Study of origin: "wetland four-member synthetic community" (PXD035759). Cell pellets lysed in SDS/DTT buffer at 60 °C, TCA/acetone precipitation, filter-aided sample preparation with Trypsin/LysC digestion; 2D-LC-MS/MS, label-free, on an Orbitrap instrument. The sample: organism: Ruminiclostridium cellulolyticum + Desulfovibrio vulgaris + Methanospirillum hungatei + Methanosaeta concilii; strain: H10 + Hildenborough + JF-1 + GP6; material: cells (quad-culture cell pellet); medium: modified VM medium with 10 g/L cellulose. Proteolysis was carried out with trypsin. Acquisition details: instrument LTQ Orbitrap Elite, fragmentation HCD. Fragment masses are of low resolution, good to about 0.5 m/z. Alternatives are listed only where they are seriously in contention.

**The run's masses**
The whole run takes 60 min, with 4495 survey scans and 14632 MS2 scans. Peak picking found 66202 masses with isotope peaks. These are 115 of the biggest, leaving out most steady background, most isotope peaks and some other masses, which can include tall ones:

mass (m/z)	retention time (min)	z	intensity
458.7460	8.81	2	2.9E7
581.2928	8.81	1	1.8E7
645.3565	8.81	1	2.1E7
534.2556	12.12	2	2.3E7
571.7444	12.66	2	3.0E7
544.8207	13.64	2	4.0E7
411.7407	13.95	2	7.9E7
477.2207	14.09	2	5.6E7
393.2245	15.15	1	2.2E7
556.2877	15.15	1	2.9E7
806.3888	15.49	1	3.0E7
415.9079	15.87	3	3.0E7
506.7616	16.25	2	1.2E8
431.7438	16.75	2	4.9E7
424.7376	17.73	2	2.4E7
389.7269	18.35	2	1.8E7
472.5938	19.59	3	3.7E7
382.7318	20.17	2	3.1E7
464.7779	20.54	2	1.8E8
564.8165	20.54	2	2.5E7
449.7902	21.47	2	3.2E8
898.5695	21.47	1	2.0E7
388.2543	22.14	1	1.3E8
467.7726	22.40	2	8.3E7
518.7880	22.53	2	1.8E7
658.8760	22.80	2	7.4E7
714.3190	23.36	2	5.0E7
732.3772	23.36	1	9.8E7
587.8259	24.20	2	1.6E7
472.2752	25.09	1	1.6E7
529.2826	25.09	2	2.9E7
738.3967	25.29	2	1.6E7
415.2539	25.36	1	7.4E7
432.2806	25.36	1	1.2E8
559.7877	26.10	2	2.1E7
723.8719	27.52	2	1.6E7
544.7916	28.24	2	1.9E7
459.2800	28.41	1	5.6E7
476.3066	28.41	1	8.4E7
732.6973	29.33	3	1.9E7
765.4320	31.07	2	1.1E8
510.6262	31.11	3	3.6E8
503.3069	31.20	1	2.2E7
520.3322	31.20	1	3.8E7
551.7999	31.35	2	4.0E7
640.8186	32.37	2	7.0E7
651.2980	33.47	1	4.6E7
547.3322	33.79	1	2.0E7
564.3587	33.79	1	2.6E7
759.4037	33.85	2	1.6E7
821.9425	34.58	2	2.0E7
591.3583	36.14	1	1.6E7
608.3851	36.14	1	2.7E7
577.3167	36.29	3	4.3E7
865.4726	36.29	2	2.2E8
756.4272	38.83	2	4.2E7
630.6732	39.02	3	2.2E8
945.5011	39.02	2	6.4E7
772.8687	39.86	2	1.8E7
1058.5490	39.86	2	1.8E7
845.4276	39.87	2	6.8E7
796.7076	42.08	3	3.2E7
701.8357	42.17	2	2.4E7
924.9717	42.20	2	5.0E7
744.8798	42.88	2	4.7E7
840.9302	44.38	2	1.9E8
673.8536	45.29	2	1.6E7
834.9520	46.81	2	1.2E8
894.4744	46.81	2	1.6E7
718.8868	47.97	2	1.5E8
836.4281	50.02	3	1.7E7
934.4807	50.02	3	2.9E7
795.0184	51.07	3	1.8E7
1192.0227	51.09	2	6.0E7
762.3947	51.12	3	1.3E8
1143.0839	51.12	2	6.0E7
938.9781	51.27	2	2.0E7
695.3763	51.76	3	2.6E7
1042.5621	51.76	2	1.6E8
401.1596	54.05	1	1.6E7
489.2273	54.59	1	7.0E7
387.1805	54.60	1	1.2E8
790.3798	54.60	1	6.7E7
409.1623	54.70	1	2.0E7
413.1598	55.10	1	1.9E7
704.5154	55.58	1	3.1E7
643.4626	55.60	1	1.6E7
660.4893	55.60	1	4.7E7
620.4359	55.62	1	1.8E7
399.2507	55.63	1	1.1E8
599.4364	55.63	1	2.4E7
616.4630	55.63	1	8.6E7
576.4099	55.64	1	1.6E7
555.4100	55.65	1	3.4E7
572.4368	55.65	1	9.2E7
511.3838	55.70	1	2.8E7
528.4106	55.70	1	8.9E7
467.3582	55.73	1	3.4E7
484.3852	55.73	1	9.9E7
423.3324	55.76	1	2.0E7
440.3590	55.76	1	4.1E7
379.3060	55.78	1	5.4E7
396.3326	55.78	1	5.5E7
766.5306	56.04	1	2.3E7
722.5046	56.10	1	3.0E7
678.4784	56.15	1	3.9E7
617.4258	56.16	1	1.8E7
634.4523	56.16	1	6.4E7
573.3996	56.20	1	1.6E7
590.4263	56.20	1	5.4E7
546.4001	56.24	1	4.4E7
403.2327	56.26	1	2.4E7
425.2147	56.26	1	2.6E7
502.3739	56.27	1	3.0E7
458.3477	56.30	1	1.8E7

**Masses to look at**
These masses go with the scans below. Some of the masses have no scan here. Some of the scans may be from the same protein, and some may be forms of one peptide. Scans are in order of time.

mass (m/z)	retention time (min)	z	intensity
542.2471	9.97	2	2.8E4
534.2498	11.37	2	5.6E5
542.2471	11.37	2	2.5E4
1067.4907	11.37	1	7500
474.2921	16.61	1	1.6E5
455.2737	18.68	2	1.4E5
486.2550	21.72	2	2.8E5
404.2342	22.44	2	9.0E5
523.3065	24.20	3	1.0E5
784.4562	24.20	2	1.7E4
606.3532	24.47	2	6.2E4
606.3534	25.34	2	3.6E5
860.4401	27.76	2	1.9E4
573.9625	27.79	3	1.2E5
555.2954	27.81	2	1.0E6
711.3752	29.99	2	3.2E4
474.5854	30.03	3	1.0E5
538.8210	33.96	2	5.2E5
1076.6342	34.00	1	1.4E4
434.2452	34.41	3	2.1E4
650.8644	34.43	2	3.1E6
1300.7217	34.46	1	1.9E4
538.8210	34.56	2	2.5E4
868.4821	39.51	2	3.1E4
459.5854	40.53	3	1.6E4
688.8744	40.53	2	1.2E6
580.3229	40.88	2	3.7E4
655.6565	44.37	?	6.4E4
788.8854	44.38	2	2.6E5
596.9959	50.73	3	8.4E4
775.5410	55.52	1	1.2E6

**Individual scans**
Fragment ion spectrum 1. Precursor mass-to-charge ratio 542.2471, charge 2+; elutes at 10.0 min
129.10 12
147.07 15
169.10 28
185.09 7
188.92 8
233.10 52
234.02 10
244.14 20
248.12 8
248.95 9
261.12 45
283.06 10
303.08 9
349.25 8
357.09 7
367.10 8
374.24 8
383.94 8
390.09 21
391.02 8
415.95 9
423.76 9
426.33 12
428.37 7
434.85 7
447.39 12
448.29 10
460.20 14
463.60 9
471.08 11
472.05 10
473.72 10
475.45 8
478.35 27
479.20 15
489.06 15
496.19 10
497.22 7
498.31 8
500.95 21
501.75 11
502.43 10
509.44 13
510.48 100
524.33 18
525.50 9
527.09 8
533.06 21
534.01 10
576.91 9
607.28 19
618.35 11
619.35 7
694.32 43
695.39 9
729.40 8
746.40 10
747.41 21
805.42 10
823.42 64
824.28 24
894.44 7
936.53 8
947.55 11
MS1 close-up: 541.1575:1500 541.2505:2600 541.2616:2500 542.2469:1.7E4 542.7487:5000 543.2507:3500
Assignments:
ion	m/z
y_1 +K	147.07
y_2 +T	248.12
y_3 +T	349.25
y_4 +E	478.35
y_5 +E	607.28
y_6 +S	694.32
y_7 +E	823.42
y_8 +L	936.53
b_2 +M(+15.99)L	261.12
b_3 +E	390.09
y_1-H2O	129.10
a_2	233.10
b_3 iso1	391.02
y_6 iso1	695.39
y_7 iso1	824.28
Hits:
1. M(+15.99)LESEETTK: confident

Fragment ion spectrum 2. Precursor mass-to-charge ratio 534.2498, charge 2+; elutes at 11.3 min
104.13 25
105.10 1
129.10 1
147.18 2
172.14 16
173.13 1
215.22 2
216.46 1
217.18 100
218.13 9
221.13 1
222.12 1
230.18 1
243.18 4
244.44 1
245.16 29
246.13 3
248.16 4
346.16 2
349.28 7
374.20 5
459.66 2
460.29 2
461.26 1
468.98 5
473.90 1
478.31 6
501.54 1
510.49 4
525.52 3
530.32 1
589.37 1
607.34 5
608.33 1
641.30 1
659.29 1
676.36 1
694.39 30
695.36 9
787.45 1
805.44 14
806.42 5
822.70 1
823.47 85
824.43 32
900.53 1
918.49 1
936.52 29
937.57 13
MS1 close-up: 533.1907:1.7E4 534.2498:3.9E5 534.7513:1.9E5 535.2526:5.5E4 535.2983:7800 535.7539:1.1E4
Against scan 1, this peptide measures about 15.99 Da lighter. Recurring here: that scan's y_1, y_2, y_3, y_4, y_5, y_6, y_7 and y_8. Shifted by that mass: that scan's b_2 to 245.16, b_3 to 374.20.
Assignments:
ion	m/z
y_1 +K	147.18
y_2 +T	248.16
y_3 +T	349.28
y_4 +E	478.31
y_5 +E	607.34
y_6 +S	694.39
y_7 +E	823.47
y_8 +L	936.52
y_8++	468.98
b_2 +ML	245.16
b_3 +E	374.20
y_4-H2O	460.29
y_7-H2O	805.44
a_2	217.18
precursor-H2O++	525.52
y_5 iso1	608.33
y_6 iso1	695.36
y_7 iso1	824.43
y_8 iso1	937.57
Hits:
1. MLESEETTK: confident

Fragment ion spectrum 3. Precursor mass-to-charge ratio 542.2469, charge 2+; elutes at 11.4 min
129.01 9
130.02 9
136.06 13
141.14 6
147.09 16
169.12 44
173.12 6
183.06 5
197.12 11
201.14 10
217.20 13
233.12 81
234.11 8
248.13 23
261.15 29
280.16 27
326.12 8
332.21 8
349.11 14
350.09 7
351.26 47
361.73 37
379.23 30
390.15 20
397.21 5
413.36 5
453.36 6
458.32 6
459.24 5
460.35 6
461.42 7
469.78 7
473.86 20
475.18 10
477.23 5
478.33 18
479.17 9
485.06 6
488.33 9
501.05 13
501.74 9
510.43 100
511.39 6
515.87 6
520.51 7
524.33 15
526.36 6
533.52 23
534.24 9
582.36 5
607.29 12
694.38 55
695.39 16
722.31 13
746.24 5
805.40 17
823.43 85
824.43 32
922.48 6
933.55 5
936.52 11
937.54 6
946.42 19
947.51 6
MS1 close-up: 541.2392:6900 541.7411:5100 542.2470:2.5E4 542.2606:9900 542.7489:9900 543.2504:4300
The same precursor as scan 1. Shared peaks include scan 1's y_1, y_2, y_3, y_4, y_5, y_6, y_7 and y_8.
Assignments:
ion	m/z
y_1 +K	147.09
y_2 +T	248.13
y_3 +T	349.11
y_4 +E	478.33
y_5 +E	607.29
y_6 +S	694.38
y_7 +E	823.43
y_8 +L	936.52
b_2 +M(+15.99)L	261.15
b_3 +E	390.15
b_4 +S	477.23
y_1-H2O	129.01
y_3-NH3	332.21
y_7-H2O	805.40
a_2	233.12
precursor-H2O++	533.52
y_6 iso1	695.39
y_7 iso1	824.43
y_8 iso1	937.54
Hits:
1. M(+15.99)LESEETTK: confident

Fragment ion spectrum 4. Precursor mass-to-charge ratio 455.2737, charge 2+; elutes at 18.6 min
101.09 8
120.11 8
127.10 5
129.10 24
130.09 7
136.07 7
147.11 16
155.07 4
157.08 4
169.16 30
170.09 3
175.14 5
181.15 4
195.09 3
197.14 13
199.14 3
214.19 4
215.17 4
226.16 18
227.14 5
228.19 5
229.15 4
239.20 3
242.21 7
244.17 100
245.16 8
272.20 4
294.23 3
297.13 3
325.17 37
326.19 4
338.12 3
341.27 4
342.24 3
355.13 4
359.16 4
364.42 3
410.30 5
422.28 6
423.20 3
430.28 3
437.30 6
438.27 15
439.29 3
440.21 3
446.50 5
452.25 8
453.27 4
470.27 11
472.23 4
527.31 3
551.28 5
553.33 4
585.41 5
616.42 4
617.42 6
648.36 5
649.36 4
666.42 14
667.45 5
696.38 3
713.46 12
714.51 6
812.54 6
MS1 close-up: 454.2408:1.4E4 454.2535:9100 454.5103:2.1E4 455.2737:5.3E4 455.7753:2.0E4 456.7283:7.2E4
Assignments:
ion	m/z
y_1 +K	147.11
y_2 +P	244.17
y_3 +D	359.16
y_4 +I	472.23
y_5 +I	585.41
y_6 +Q	713.46
y_7 +V	812.54
b_2 +PV	197.14
b_3 +Q	325.17
b_4 +I	438.27
b_5 +I	551.28
b_6 +D	666.42
y_1-H2O	129.10
y_2-H2O	226.16
y_3-H2O	341.27
y_6-NH3	696.38
b_6-H2O	648.36
a_2	169.16
a_3	297.13
a_4	410.30
b_4 iso1	439.29
b_6 iso1	667.45
y_6 iso1	714.51
Hits:
1. PVQIIDPK: confident

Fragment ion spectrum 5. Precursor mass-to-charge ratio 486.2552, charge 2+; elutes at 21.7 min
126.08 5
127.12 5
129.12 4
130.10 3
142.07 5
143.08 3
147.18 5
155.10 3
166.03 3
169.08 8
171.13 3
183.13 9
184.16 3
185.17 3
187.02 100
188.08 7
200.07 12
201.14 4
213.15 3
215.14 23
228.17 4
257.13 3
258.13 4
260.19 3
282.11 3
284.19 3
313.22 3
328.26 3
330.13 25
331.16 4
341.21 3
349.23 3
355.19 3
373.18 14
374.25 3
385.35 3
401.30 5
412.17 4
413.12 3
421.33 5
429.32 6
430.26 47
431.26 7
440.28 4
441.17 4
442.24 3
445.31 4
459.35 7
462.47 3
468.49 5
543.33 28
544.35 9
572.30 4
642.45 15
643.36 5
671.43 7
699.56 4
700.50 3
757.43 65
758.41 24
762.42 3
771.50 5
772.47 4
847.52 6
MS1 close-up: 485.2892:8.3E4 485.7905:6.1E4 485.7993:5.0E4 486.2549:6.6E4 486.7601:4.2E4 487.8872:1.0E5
Assignments:
ion	m/z
y_1 +K	147.18
y_3 +PE	373.18
y_4 +G	430.26
y_5 +L	543.33
y_6 +V	642.45
y_7 +D	757.43
b_2 +DV	215.14
b_3 +D	330.13
b_4 +V	429.32
y_1-H2O	129.12
y_2-H2O	258.13
y_3-H2O	355.19
a_2	187.02
y_3 iso1	374.25
y_4 iso1	431.26
y_5 iso1	544.35
y_6 iso1	643.36
y_7 iso1	758.41
Hits:
1. DVDVLGPEK: confident

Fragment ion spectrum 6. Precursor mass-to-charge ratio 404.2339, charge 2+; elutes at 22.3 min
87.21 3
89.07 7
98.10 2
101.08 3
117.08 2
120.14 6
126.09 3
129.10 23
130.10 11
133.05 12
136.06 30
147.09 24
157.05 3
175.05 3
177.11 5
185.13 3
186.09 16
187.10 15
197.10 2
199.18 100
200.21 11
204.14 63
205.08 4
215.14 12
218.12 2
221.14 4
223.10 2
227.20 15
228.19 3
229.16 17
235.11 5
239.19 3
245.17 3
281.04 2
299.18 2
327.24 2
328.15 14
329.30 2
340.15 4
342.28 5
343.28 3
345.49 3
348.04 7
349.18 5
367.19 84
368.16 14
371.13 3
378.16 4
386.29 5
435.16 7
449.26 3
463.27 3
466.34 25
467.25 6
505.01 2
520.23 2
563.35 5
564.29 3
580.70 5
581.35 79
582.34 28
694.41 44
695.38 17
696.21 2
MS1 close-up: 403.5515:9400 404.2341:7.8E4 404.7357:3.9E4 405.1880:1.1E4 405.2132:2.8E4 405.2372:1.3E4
Assignments:
ion	m/z
y_1 +K	147.09
y_2 +G	204.14
y_3 +Y	367.19
y_4 +V	466.34
y_5 +D	581.35
y_6 +L	694.41
b_2 +LL	227.20
b_3 +D	342.28
y_1-H2O	129.10
y_2-H2O	186.09
y_4-NH3	449.26
y_5-H2O	563.35
a_2	199.18
imm Y	136.06
y_3 iso1	368.16
y_4 iso1	467.25
y_5 iso1	582.34
y_6 iso1	695.38
Hits:
1. LLDVYGK: confident

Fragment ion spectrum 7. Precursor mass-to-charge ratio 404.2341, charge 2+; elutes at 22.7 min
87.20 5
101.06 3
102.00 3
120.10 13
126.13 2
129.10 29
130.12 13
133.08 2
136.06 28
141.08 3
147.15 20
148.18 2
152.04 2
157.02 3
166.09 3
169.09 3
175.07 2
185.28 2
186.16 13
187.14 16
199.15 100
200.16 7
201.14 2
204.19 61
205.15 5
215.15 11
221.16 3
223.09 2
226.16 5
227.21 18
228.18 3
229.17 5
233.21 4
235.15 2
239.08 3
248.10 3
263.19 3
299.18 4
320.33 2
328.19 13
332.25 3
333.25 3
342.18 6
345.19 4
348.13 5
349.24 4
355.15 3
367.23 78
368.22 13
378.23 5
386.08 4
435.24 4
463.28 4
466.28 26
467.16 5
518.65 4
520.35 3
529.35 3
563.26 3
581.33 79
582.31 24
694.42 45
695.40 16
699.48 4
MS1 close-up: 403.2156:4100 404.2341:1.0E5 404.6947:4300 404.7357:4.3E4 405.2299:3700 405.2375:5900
The same precursor as scan 6 and at about the same time. The peaks in common include that scan's b_2, b_3, y_1, y_2, y_3, y_4, y_5 and y_6.
Assignments:
ion	m/z
y_1 +K	147.15
y_2 +G	204.19
y_3 +Y	367.23
y_4 +V	466.28
y_5 +D	581.33
y_6 +L	694.42
b_2 +LL	227.21
b_3 +D	342.18
y_1-H2O	129.10
y_2-H2O	186.16
y_2-NH3	187.14
a_2	199.15
imm Y	136.06
y_3 iso1	368.22
y_4 iso1	467.16
y_5 iso1	582.31
y_6 iso1	695.40
Hits:
1. LLDVYGK: confident

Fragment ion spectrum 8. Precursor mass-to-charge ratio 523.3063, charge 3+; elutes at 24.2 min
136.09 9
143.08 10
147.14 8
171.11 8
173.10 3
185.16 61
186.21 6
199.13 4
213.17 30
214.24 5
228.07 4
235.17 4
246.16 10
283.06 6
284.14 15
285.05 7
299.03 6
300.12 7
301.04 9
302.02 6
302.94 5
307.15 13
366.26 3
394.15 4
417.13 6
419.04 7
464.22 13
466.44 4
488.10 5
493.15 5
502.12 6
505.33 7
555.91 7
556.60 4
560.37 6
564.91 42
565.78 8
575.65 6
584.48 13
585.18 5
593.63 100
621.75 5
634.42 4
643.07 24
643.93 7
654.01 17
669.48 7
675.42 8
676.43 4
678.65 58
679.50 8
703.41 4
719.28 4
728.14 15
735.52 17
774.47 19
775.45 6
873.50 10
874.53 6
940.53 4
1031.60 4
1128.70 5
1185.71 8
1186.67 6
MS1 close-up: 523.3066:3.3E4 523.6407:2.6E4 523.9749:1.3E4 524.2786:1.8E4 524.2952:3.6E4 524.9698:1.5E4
Assignments:
ion	m/z
y_1 +K	147.14
y_2 +V	246.16
y_5 +GKE	560.37
y_6 +D	675.42
y_7 +V	774.47
y_8 +V	873.50
y_10 +GT	1031.60
y_11 +P	1128.70
y_11++	564.91
y_12 +G	1185.71
y_12++	593.63
y_13++ +V	643.07
y_14++ +A	678.65
y_15++ +V	728.14
b_2 +IV	213.17
b_3 +A	284.14
y_12-H2O++	584.48
a_2	185.16
y_6 iso1	676.43
y_7 iso1	775.45
y_8 iso1	874.53
y_12 iso1	1186.67
Hits:
1. IVAVGPGTVVDGKEVK: confident

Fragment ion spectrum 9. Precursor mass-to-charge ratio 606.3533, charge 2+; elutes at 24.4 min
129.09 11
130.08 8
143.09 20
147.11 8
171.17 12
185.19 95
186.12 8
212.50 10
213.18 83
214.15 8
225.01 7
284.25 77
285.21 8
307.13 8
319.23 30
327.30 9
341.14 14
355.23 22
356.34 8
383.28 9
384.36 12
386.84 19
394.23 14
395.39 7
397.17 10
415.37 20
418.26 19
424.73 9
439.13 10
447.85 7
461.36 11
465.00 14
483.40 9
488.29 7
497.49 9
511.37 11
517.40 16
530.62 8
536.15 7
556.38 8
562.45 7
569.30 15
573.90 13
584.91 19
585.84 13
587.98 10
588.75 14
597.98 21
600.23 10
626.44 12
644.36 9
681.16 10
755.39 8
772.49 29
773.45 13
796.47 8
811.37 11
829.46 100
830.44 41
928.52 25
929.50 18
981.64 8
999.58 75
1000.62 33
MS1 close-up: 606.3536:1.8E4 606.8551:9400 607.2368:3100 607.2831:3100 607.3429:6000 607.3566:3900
Relative to scan 8, the neutral mass is about 356.21 Da lighter. Recurring here: that scan's b_2, b_3 and y_1. Moved by the same mass, divided by the ion's charge: scan 8's y_6 to 319.23 (y_3 here), y_7 to 418.26 (y_4 here), y_8 to 517.40 (y_5 here), y_11 to 772.49 (y_8 here), y_11++ to 386.84 (y_8++ here).
Assignments:
ion	m/z
y_1 +K	147.11
y_3 +DG	319.23
y_4 +V	418.26
y_5 +V	517.40
y_8 +PGT	772.49
y_8++	386.84
y_9 +G	829.46
y_9++	415.37
y_10 +V	928.52
y_10++	465.00
y_11 +A	999.58
b_2 +IV	213.18
b_3 +A	284.25
b_4 +V	383.28
y_1-H2O	129.09
y_8-NH3	755.39
y_11-H2O	981.64
a_2	185.19
a_4	355.23
y_8 iso1	773.45
y_9 iso1	830.44
y_10 iso1	929.50
y_11 iso1	1000.62
Hits:
1. IVAVGPGTVVDGK: confident

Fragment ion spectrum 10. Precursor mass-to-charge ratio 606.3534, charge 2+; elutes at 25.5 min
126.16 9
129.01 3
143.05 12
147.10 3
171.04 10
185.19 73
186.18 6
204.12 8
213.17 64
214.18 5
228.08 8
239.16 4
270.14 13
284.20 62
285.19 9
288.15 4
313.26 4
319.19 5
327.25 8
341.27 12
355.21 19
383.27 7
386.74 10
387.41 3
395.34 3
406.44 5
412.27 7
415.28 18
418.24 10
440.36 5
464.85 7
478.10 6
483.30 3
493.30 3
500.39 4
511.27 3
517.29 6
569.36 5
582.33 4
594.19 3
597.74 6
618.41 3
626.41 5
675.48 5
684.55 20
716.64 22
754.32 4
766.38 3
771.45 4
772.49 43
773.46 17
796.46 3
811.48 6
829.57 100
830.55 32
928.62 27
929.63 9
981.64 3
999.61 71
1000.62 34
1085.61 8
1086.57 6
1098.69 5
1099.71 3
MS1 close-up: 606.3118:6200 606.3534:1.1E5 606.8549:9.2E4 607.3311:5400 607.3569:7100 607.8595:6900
The same precursor as scan 9. The peaks in common include scan 9's y_5, y_8, y_8++, y_9, y_9++, y_10, y_10++ and y_11.
Assignments:
ion	m/z
y_1 +K	147.10
y_2 +G	204.12
y_3 +D	319.19
y_4 +V	418.24
y_5 +V	517.29
y_6 +T	618.41
y_7 +G	675.48
y_8 +P	772.49
y_8++	386.74
y_9 +G	829.57
y_9++	415.28
y_10 +V	928.62
y_10++	464.85
y_11 +A	999.61
y_12 +V	1098.69
b_2 +IV	213.17
b_3 +A	284.20
b_4 +V	383.27
b_5 +G	440.36
y_9-H2O	811.48
y_11-H2O	981.64
a_2	185.19
a_4	355.21
a_5	412.27
y_8 iso1	773.46
y_9 iso1	830.55
y_10 iso1	929.63
y_11 iso1	1000.62
y_12 iso1	1099.71
Hits:
1. IVAVGPGTVVDGK: confident

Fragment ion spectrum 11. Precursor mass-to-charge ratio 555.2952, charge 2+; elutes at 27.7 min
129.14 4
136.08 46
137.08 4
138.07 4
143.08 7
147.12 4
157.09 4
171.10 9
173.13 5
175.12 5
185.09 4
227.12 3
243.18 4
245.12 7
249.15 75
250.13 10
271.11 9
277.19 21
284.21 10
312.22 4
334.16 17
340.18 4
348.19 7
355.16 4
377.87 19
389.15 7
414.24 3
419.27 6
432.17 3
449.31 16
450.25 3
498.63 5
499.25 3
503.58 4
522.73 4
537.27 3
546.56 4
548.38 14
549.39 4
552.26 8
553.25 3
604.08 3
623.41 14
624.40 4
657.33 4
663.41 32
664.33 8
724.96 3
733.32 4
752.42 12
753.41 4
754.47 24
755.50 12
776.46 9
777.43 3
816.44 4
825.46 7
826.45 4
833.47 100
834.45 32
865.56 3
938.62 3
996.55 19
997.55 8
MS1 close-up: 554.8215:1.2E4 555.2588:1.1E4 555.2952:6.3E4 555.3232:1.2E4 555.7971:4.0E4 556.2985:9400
Assignments:
ion	m/z
y_1 +K	147.12
y_3 +NS	348.19
y_4 +T	449.31
y_5 +V	548.38
y_6 +D	663.41
y_7 +I	776.46
y_8 +G	833.47
y_9 +Y	996.55
b_2 +LY	277.19
b_3 +G	334.16
y_1-H2O	129.14
y_4-NH3	432.17
y_8-NH3	816.44
a_2	249.15
a_4	419.27
imm Y	136.08
y_4 iso1	450.25
y_5 iso1	549.39
y_6 iso1	664.33
y_7 iso1	777.43
y_8 iso1	834.45
y_9 iso1	997.55
Hits:
1. LYGIDVTNSK: confident

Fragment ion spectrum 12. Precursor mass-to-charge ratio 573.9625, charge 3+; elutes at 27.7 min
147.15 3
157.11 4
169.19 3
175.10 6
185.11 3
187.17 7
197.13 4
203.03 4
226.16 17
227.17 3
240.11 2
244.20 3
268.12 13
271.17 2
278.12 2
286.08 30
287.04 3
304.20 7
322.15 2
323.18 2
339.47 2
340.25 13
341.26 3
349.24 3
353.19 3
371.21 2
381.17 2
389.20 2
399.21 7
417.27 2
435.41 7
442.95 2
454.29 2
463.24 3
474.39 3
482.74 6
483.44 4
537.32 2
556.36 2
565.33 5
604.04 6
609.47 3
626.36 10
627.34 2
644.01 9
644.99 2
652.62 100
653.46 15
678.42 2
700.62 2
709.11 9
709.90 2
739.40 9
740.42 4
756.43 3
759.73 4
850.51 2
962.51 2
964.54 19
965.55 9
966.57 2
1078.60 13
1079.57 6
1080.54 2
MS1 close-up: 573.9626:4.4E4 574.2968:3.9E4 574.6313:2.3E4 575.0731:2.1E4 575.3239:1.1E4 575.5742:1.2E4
Assignments:
ion	m/z
y_1 +K	147.15
y_2 +M	278.12
y_3 +A	349.24
y_4 +N	463.24
y_5 +Y	626.36
y_6 +L	739.40
y_8 +PQ	964.54
y_9 +N	1078.60
y_10++ +K	604.04
y_11++ +P	652.62
y_12++ +I	709.11
b_2 +DS	203.03
b_3 +T	304.20
b_4 +I	417.27
b_7 +PKN	756.43
y_11-NH3++	644.01
b_2-H2O	185.11
b_3-H2O	286.08
b_4-H2O	399.21
y_5 iso1	627.34
y_6 iso1	740.42
y_8 iso1	965.55
y_9 iso1	1079.57
Hits:
1. DSTIPKNPQLYNAMK: confident

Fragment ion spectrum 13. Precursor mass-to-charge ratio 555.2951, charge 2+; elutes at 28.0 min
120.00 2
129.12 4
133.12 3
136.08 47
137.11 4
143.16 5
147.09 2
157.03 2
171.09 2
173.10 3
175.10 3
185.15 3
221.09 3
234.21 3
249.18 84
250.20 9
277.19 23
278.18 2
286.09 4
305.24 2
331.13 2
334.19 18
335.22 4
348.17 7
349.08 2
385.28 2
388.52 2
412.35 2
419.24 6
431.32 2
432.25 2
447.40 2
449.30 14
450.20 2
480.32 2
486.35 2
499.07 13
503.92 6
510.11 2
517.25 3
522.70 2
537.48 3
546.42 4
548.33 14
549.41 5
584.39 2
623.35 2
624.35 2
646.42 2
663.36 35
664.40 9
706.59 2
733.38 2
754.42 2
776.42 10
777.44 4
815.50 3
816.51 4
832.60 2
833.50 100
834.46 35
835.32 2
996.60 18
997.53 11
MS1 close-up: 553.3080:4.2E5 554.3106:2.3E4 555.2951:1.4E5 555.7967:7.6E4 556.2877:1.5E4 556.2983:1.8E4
The same precursor as scan 11 and at about the same time. The peaks in common include scan 11's y_1, y_3, y_4, y_5, y_6, y_7, y_8 and y_9.
Assignments:
ion	m/z
y_1 +K	147.09
y_2 +S	234.21
y_3 +N	348.17
y_4 +T	449.30
y_5 +V	548.33
y_6 +D	663.36
y_7 +I	776.42
y_8 +G	833.50
y_9 +Y	996.60
y_9++	499.07
b_2 +LY	277.19
b_3 +G	334.19
b_4 +I	447.40
y_1-H2O	129.12
y_3-NH3	331.13
y_4-NH3	432.25
y_6-NH3	646.42
y_8-H2O	815.50
y_8-NH3	816.51
a_2	249.18
a_4	419.24
precursor-H2O++	546.42
imm Y	136.08
y_4 iso1	450.20
y_5 iso1	549.41
y_6 iso1	664.40
y_7 iso1	777.44
y_8 iso1	834.46
y_9 iso1	997.53
Hits:
1. LYGIDVTNSK: confident

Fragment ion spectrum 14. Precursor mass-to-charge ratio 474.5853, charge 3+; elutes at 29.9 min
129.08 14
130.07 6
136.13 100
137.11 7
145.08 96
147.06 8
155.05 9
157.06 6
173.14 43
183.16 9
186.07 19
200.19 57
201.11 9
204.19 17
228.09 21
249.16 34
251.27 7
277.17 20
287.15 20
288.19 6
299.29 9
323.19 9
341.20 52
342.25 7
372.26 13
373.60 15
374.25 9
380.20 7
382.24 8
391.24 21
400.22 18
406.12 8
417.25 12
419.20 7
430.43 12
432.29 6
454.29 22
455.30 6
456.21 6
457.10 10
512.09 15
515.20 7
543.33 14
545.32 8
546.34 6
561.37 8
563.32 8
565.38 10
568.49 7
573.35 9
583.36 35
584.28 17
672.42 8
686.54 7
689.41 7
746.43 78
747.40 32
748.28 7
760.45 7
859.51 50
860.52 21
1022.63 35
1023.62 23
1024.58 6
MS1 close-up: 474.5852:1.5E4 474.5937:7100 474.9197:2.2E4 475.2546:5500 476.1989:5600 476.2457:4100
Assignments:
ion	m/z
y_1 +K	147.06
y_2 +G	204.19
y_3 +H	341.20
y_4 +I	454.29
y_5 +E	583.36
y_6 +Y	746.43
y_7 +L	859.51
y_7++	430.43
y_8 +Y	1022.63
y_8++	512.09
y_9++ +L	568.49
b_2 +TA	173.14
b_3 +N	287.15
b_4 +L	400.22
b_5 +Y	563.32
y_1-H2O	129.08
y_2-H2O	186.07
y_3-H2O	323.19
y_5-H2O	565.38
b_2-H2O	155.05
b_4-H2O	382.24
b_5-H2O	545.32
a_2	145.08
a_4	372.26
imm Y	136.13
y_4 iso1	455.30
y_5 iso1	584.28
y_6 iso1	747.40
y_7 iso1	860.52
y_8 iso1	1023.62
Hits:
1. TANLYLYEIHGK: confident

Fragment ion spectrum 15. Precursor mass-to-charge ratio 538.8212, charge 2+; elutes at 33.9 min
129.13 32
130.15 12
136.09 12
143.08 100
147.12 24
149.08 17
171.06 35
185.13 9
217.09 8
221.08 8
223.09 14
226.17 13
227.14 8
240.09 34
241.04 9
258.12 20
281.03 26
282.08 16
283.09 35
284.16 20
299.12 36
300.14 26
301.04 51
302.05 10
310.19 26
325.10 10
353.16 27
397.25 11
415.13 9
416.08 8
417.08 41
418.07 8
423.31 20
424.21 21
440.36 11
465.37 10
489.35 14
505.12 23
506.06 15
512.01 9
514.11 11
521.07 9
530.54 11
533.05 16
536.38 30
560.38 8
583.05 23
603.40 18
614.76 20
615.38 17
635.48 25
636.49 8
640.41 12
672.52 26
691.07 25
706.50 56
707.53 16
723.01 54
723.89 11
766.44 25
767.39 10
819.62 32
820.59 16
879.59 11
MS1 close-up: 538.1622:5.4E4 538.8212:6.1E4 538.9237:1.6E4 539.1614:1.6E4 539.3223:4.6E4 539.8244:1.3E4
Assignments:
ion	m/z
y_1 +K	147.12
y_2 +Y	310.19
y_3 +L	423.31
y_4 +I	536.38
y_5 +V	635.48
y_6 +A	706.50
y_7 +I	819.62
b_2 +EQ	258.12
y_1-H2O	129.13
b_2-H2O	240.09
b_3-H2O	353.16
b_4-H2O	424.21
imm Y	136.09
y_5 iso1	636.49
y_6 iso1	707.53
y_7 iso1	820.59
Hits:
1. EQIAVILYK: confident

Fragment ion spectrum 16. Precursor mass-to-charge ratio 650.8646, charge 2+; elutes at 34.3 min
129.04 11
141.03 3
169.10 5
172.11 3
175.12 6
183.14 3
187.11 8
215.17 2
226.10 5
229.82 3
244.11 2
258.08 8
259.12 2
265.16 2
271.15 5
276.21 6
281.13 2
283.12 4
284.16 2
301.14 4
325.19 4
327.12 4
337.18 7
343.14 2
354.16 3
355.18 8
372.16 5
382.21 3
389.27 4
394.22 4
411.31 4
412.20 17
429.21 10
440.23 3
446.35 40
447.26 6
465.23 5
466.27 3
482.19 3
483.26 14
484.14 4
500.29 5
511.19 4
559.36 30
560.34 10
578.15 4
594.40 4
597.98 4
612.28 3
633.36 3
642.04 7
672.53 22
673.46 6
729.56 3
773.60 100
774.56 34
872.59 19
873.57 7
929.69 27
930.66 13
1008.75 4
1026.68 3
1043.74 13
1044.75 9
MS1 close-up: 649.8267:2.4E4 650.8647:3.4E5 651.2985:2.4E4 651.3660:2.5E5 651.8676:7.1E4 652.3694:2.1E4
Assignments:
ion	m/z
y_1 +R	175.12
y_2 +T	276.21
y_3 +L	389.27
y_4 +G	446.35
y_5 +I	559.36
y_6 +I	672.53
y_7 +T	773.60
y_8 +V	872.59
y_9 +G	929.69
y_10 +N	1043.74
b_2 +AG	129.04
b_3 +E	258.08
b_4 +N	372.16
b_5 +G	429.21
y_10-NH3	1026.68
b_4-H2O	354.16
b_4-NH3	355.18
b_5-H2O	411.31
b_5-NH3	412.20
b_6-NH3	511.19
b_7-NH3	612.28
a_6	500.29
precursor-H2O++	642.04
y_4 iso1	447.26
y_5 iso1	560.34
y_6 iso1	673.46
y_7 iso1	774.56
y_8 iso1	873.57
y_9 iso1	930.66
y_10 iso1	1044.75
Hits:
1. AGENGVTIIGLTR: confident

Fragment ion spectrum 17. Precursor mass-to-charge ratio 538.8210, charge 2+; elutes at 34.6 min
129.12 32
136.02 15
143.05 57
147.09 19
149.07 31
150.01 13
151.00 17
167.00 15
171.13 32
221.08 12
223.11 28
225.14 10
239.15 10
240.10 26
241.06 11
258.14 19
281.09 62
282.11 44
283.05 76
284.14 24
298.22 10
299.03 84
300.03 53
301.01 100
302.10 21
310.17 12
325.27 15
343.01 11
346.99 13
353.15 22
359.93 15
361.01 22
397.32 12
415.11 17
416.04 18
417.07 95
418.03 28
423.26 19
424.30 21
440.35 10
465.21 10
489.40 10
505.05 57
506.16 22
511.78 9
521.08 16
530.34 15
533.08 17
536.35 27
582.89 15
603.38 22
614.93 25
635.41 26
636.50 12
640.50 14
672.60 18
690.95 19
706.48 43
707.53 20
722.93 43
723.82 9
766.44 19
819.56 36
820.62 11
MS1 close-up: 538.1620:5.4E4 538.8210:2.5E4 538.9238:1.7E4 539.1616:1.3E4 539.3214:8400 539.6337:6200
The same precursor as scan 15. Shared peaks include scan 15's b_2, y_1, y_2, y_3, y_4, y_5, y_6 and y_7.
Assignments:
ion	m/z
y_1 +K	147.09
y_2 +Y	310.17
y_3 +L	423.26
y_4 +I	536.35
y_5 +V	635.41
y_6 +A	706.48
y_7 +I	819.56
b_2 +EQ	258.14
y_1-H2O	129.12
b_2-H2O	240.10
b_3-H2O	353.15
b_4-H2O	424.30
imm Y	136.02
y_5 iso1	636.50
y_6 iso1	707.53
y_7 iso1	820.62
Hits:
1. EQIAVILYK: confident

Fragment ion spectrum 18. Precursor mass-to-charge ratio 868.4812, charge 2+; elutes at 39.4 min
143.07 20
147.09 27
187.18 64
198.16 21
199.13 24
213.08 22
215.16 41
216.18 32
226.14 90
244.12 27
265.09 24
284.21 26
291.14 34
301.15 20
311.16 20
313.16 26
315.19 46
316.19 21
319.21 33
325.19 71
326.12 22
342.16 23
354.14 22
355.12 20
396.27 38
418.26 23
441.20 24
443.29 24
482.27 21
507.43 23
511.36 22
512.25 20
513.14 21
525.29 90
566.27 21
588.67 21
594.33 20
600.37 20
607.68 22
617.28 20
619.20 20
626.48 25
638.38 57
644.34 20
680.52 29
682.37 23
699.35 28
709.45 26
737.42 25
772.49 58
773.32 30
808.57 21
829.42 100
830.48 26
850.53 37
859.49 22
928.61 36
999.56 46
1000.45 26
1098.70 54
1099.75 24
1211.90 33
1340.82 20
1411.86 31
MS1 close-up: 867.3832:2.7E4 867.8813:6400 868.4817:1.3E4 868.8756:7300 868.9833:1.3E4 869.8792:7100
Relative to scan 10, this peptide measures about 524.26 Da heavier. Shared peaks include that scan's y_1, y_3, y_4, y_8, y_9, y_10, y_11 and y_12. Moved by the same mass: scan 10's b_2 to 737.42 (b_7 here), b_3 to 808.57 (b_8 here).
Assignments:
ion	m/z
y_1 +K	147.09
y_3 +DG	319.21
y_4 +V	418.26
y_8	772.49
y_9 +G	829.42
y_10 +V	928.61
y_11 +A	999.56
y_12 +V	1098.70
y_13 +I	1211.90
y_14 +E	1340.82
y_15 +A	1411.86
b_2 +PQ	226.14
b_3 +V	325.19
b_4 +A	396.27
b_5 +E	525.29
b_6 +I	638.38
b_7 +V	737.42
b_8 +A	808.57
y_2-NH3	187.18
y_3-H2O	301.15
y_6-H2O	600.37
b_5-H2O	507.43
a_2	198.16
a_7	709.45
precursor-H2O++	859.49
y_8 iso1	773.32
y_9 iso1	830.48
y_11 iso1	1000.45
y_12 iso1	1099.75
Hits:
1. PQVAEIVAVGPGTVVDGK: confident

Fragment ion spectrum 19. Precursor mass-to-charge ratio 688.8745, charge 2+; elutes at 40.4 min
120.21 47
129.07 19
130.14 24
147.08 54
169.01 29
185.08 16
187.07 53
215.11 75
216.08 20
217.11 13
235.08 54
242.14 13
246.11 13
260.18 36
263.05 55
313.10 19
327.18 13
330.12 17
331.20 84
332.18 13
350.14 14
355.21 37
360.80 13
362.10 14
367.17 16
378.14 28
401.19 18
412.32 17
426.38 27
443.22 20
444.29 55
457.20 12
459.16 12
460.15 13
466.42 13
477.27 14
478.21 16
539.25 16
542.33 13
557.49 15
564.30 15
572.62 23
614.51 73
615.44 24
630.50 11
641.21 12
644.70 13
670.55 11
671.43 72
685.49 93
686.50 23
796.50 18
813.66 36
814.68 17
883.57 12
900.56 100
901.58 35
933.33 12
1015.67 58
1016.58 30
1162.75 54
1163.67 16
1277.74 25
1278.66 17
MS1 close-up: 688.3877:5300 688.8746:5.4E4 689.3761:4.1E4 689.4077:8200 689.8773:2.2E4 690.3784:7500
Assignments:
ion	m/z
y_1 +K	147.08
y_2 +I	260.18
y_3 +A	331.20
y_4 +I	444.29
y_5 +I	557.49
y_6 +G	614.51
y_7 +A	685.49
y_8 +Q	813.66
y_9 +S	900.56
y_10 +D	1015.67
y_11 +F	1162.75
y_12 +D	1277.74
b_2 +VD	215.11
b_3 +F	362.10
b_4 +D	477.27
b_5 +S	564.30
b_9	933.33
y_1-H2O	129.07
y_1-NH3	130.14
y_2-H2O	242.14
y_3-H2O	313.10
y_4-H2O	426.38
y_8-NH3	796.50
y_9-NH3	883.57
b_4-H2O	459.16
a_2	187.07
imm F	120.21
y_6 iso1	615.44
y_7 iso1	686.50
y_8 iso1	814.68
y_9 iso1	901.58
y_10 iso1	1016.58
y_11 iso1	1163.67
y_12 iso1	1278.66
Hits:
1. VDFDSQAGIIAIK: confident

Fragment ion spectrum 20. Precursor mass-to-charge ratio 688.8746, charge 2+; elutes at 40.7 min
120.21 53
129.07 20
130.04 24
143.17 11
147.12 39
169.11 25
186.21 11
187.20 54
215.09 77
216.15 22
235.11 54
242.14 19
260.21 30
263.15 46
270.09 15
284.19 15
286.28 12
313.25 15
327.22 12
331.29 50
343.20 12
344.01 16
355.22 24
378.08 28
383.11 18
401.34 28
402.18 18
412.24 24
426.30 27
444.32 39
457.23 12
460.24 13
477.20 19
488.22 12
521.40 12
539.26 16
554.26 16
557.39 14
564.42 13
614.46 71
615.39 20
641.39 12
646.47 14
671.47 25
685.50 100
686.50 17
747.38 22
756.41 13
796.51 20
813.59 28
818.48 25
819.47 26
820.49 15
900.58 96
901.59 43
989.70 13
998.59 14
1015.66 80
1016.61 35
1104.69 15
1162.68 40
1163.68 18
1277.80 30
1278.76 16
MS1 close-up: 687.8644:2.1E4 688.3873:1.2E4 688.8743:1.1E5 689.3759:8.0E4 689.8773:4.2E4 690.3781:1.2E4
Same precursor as scan 19 and at about the same time. Shared peaks include that scan's y_5, y_6, y_7, y_8, y_9, y_10, y_11 and y_12.
Assignments:
ion	m/z
y_1 +K	147.12
y_2 +I	260.21
y_3 +A	331.29
y_4 +I	444.32
y_5 +I	557.39
y_6 +G	614.46
y_7 +A	685.50
y_7++	343.20
y_8 +Q	813.59
y_9 +S	900.58
y_10 +D	1015.66
y_11 +F	1162.68
y_12 +D	1277.80
b_2 +VD	215.09
b_4 +FD	477.20
y_1-H2O	129.07
y_2-H2O	242.14
y_3-H2O	313.25
y_4-H2O	426.30
y_8-NH3	796.51
y_10-NH3	998.59
a_2	187.20
imm F	120.21
y_6 iso1	615.39
y_7 iso1	686.50
y_9 iso1	901.59
y_10 iso1	1016.61
y_11 iso1	1163.68
y_12 iso1	1278.76
Hits:
1. VDFDSQAGIIAIK: confident

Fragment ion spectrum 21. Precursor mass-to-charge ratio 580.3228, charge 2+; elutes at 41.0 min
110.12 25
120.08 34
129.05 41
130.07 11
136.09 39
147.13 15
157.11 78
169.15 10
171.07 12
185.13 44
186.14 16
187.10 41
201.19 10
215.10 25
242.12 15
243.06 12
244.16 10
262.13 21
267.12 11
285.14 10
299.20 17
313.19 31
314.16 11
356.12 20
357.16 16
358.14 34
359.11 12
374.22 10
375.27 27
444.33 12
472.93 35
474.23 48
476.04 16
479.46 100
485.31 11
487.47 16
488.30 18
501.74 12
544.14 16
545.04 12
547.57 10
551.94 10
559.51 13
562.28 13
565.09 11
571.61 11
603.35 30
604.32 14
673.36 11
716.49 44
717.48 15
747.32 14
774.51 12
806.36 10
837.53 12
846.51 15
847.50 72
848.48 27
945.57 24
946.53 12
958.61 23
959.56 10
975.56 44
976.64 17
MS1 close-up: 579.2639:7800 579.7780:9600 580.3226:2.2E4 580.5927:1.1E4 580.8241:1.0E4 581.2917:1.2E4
Assignments:
ion	m/z
y_1 +K	147.13
y_2 +D	262.13
y_3 +L	375.27
y_4 +V	474.23
y_5 +E	603.35
y_6 +I	716.49
y_7 +M	847.50
y_8 +Q	975.56
y_8++	488.30
b_2 +AL	185.13
b_3 +Q	313.19
b_4 +M	444.33
y_1-H2O	129.05
a_2	157.11
a_3	285.14
precursor-H2O++	571.61
y_5 iso1	604.32
y_6 iso1	717.48
y_7 iso1	848.48
y_8 iso1	976.64
Hits:
1. ALQMIEVLDK: confident

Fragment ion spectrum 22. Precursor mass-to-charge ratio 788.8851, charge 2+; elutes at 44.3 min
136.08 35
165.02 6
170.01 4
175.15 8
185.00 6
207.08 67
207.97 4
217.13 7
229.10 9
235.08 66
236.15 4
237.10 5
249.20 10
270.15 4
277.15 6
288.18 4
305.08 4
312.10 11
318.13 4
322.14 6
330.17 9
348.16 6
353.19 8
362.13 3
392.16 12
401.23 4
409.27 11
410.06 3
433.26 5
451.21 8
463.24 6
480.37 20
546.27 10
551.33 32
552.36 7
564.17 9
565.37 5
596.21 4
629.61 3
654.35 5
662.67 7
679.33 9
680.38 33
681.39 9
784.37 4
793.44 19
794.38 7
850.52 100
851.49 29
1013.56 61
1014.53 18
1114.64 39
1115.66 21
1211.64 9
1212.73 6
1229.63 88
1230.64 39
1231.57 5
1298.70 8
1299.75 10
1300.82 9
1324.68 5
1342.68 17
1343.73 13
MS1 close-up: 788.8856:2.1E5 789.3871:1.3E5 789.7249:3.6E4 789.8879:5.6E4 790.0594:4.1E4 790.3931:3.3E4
Assignments:
ion	m/z
y_1 +R	175.15
y_2 +F	322.14
y_3 +S	409.27
y_4 +A	480.37
y_5 +A	551.33
y_6 +E	680.38
y_7 +L	793.44
y_8 +G	850.52
y_9 +Y	1013.56
y_10 +T	1114.64
y_11 +D	1229.63
y_12 +I	1342.68
b_2 +AY	235.08
b_3 +I	348.16
b_5 +DT	564.17
b_7 +YG	784.37
y_3-NH3	392.16
y_11-H2O	1211.64
y_12-H2O	1324.68
b_2-H2O	217.13
b_3-H2O	330.17
b_5-H2O	546.27
a_2	207.08
imm Y	136.08
y_5 iso1	552.36
y_6 iso1	681.39
y_7 iso1	794.38
y_8 iso1	851.49
y_9 iso1	1014.53
y_10 iso1	1115.66
y_11-H2O iso1	1212.73
y_11 iso1	1230.64
y_12 iso1	1343.73
Hits:
1. AYIDTYGLEAASFR: confident

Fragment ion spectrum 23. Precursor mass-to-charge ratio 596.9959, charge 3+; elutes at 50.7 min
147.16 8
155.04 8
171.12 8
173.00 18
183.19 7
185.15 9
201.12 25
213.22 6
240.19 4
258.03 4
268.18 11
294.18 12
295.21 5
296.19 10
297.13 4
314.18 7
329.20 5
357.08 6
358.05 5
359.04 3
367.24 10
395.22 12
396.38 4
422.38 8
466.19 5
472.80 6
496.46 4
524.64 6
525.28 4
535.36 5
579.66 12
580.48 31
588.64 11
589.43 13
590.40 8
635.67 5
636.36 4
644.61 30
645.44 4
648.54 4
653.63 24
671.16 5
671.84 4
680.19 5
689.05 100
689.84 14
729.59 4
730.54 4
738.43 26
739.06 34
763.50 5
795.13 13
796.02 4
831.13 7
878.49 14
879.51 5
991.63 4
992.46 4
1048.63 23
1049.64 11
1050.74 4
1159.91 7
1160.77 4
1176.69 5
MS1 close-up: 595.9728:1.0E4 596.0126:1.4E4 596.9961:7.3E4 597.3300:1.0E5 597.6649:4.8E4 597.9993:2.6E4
Assignments:
ion	m/z
y_1 +K	147.16
y_2 +F	294.18
y_3 +K	422.38
y_4 +L	535.36
y_4++	268.18
y_5 +L	648.54
y_6 +D	763.50
y_7 +D	878.49
y_8 +L	991.63
y_8++	496.46
y_9 +G	1048.63
y_10 +Q	1176.69
y_10++	588.64
y_11++ +E	653.63
y_12++ +A	689.05
y_13++ +V	738.43
y_14++ +I	795.13
b_2 +EA	201.12
b_3 +I	314.18
y_11-H2O++	644.61
b_2-H2O	183.19
b_3-H2O	296.19
b_4-H2O	395.22
b_5-H2O	466.19
b_4-H2O iso1	396.38
y_7 iso1	879.51
y_9 iso1	1049.64
Hits:
1. EAIVAEQGLDDLLKFK: confident

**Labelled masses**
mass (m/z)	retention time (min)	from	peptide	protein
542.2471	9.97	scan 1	M(+15.99)LESEETTK	groES
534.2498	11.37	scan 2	MLESEETTK	groES
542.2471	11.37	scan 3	M(+15.99)LESEETTK	groES
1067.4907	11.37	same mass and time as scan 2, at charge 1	MLESEETTK	groES
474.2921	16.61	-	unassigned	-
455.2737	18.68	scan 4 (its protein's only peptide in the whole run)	PVQIIDPK	Antifreeze protein type I (B8I1H8) (rests on one peptide)
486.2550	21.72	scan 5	DVDVLGPEK	Heat shock protein DnaJ domain protein (B8I5W5)
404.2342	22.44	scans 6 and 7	LLDVYGK	S-layer domain protein (B8I1D2)
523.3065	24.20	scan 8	IVAVGPGTVVDGKEVK	groES
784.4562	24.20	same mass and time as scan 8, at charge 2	IVAVGPGTVVDGKEVK	groES
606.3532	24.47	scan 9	IVAVGPGTVVDGK	groES
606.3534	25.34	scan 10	IVAVGPGTVVDGK	groES
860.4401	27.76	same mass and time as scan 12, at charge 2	DSTIPKNPQLYNAMK	S-layer domain protein (B8I1D2)
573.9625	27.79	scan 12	DSTIPKNPQLYNAMK	S-layer domain protein (B8I1D2)
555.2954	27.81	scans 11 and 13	LYGIDVTNSK	Heat shock protein DnaJ domain protein (B8I5W5)
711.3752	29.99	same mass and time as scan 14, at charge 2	TANLYLYEIHGK	nth
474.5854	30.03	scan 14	TANLYLYEIHGK	nth
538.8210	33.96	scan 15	EQIAVILYK	S-layer domain protein (B8I1D2)
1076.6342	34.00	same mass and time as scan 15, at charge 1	EQIAVILYK	S-layer domain protein (B8I1D2)
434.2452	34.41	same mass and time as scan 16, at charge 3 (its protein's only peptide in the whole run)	AGENGVTIIGLTR	Transcription attenuation protein MtrB (B8I1Y8) (rests on one peptide)
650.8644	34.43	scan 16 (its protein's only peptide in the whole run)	AGENGVTIIGLTR	Transcription attenuation protein MtrB (B8I1Y8) (rests on one peptide)
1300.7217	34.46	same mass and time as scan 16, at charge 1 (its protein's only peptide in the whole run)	AGENGVTIIGLTR	Transcription attenuation protein MtrB (B8I1Y8) (rests on one peptide)
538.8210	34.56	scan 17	EQIAVILYK	S-layer domain protein (B8I1D2)
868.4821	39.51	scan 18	PQVAEIVAVGPGTVVDGK	groES
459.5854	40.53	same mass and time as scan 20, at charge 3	VDFDSQAGIIAIK	S-layer domain protein (B8I1D2)
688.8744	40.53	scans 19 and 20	VDFDSQAGIIAIK	S-layer domain protein (B8I1D2)
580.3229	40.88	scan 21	ALQMIEVLDK	nth
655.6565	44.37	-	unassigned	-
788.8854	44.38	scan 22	AYIDTYGLEAASFR	NAD-dependent epimerase/dehydratase (B8I971)
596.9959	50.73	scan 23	EAIVAEQGLDDLLKFK	S-layer domain protein (B8I1D2)
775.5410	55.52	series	probably an ethoxylated polymer, in a series 44.026 Da apart in neutral mass	-

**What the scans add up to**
- Scans 1, 2, 3, 8, 9, 10 and 18: 4 peptides of Co-chaperonin GroES (groES, B8I5V9). These scans cover residues 14-22 and 35-55 of its 94 residues.
- Scans 5, 11 and 13: 2 peptides of Heat shock protein DnaJ domain protein (Ccel_0397, B8I5W5). These scans cover residues 259-268 and 272-280 of its 303 residues.
- Scans 6, 7, 12, 15, 17, 19, 20 and 23: 5 peptides of S-layer domain protein (Ccel_1376, B8I1D2). These scans cover residues 151-166, 205-213, 267-279, 359-373 and 481-487 of its 594 residues.
- Scans 14 and 21: 2 peptides of Endonuclease III (nth, B8I392). These scans cover residues 7-16 and 122-133 of its 210 residues.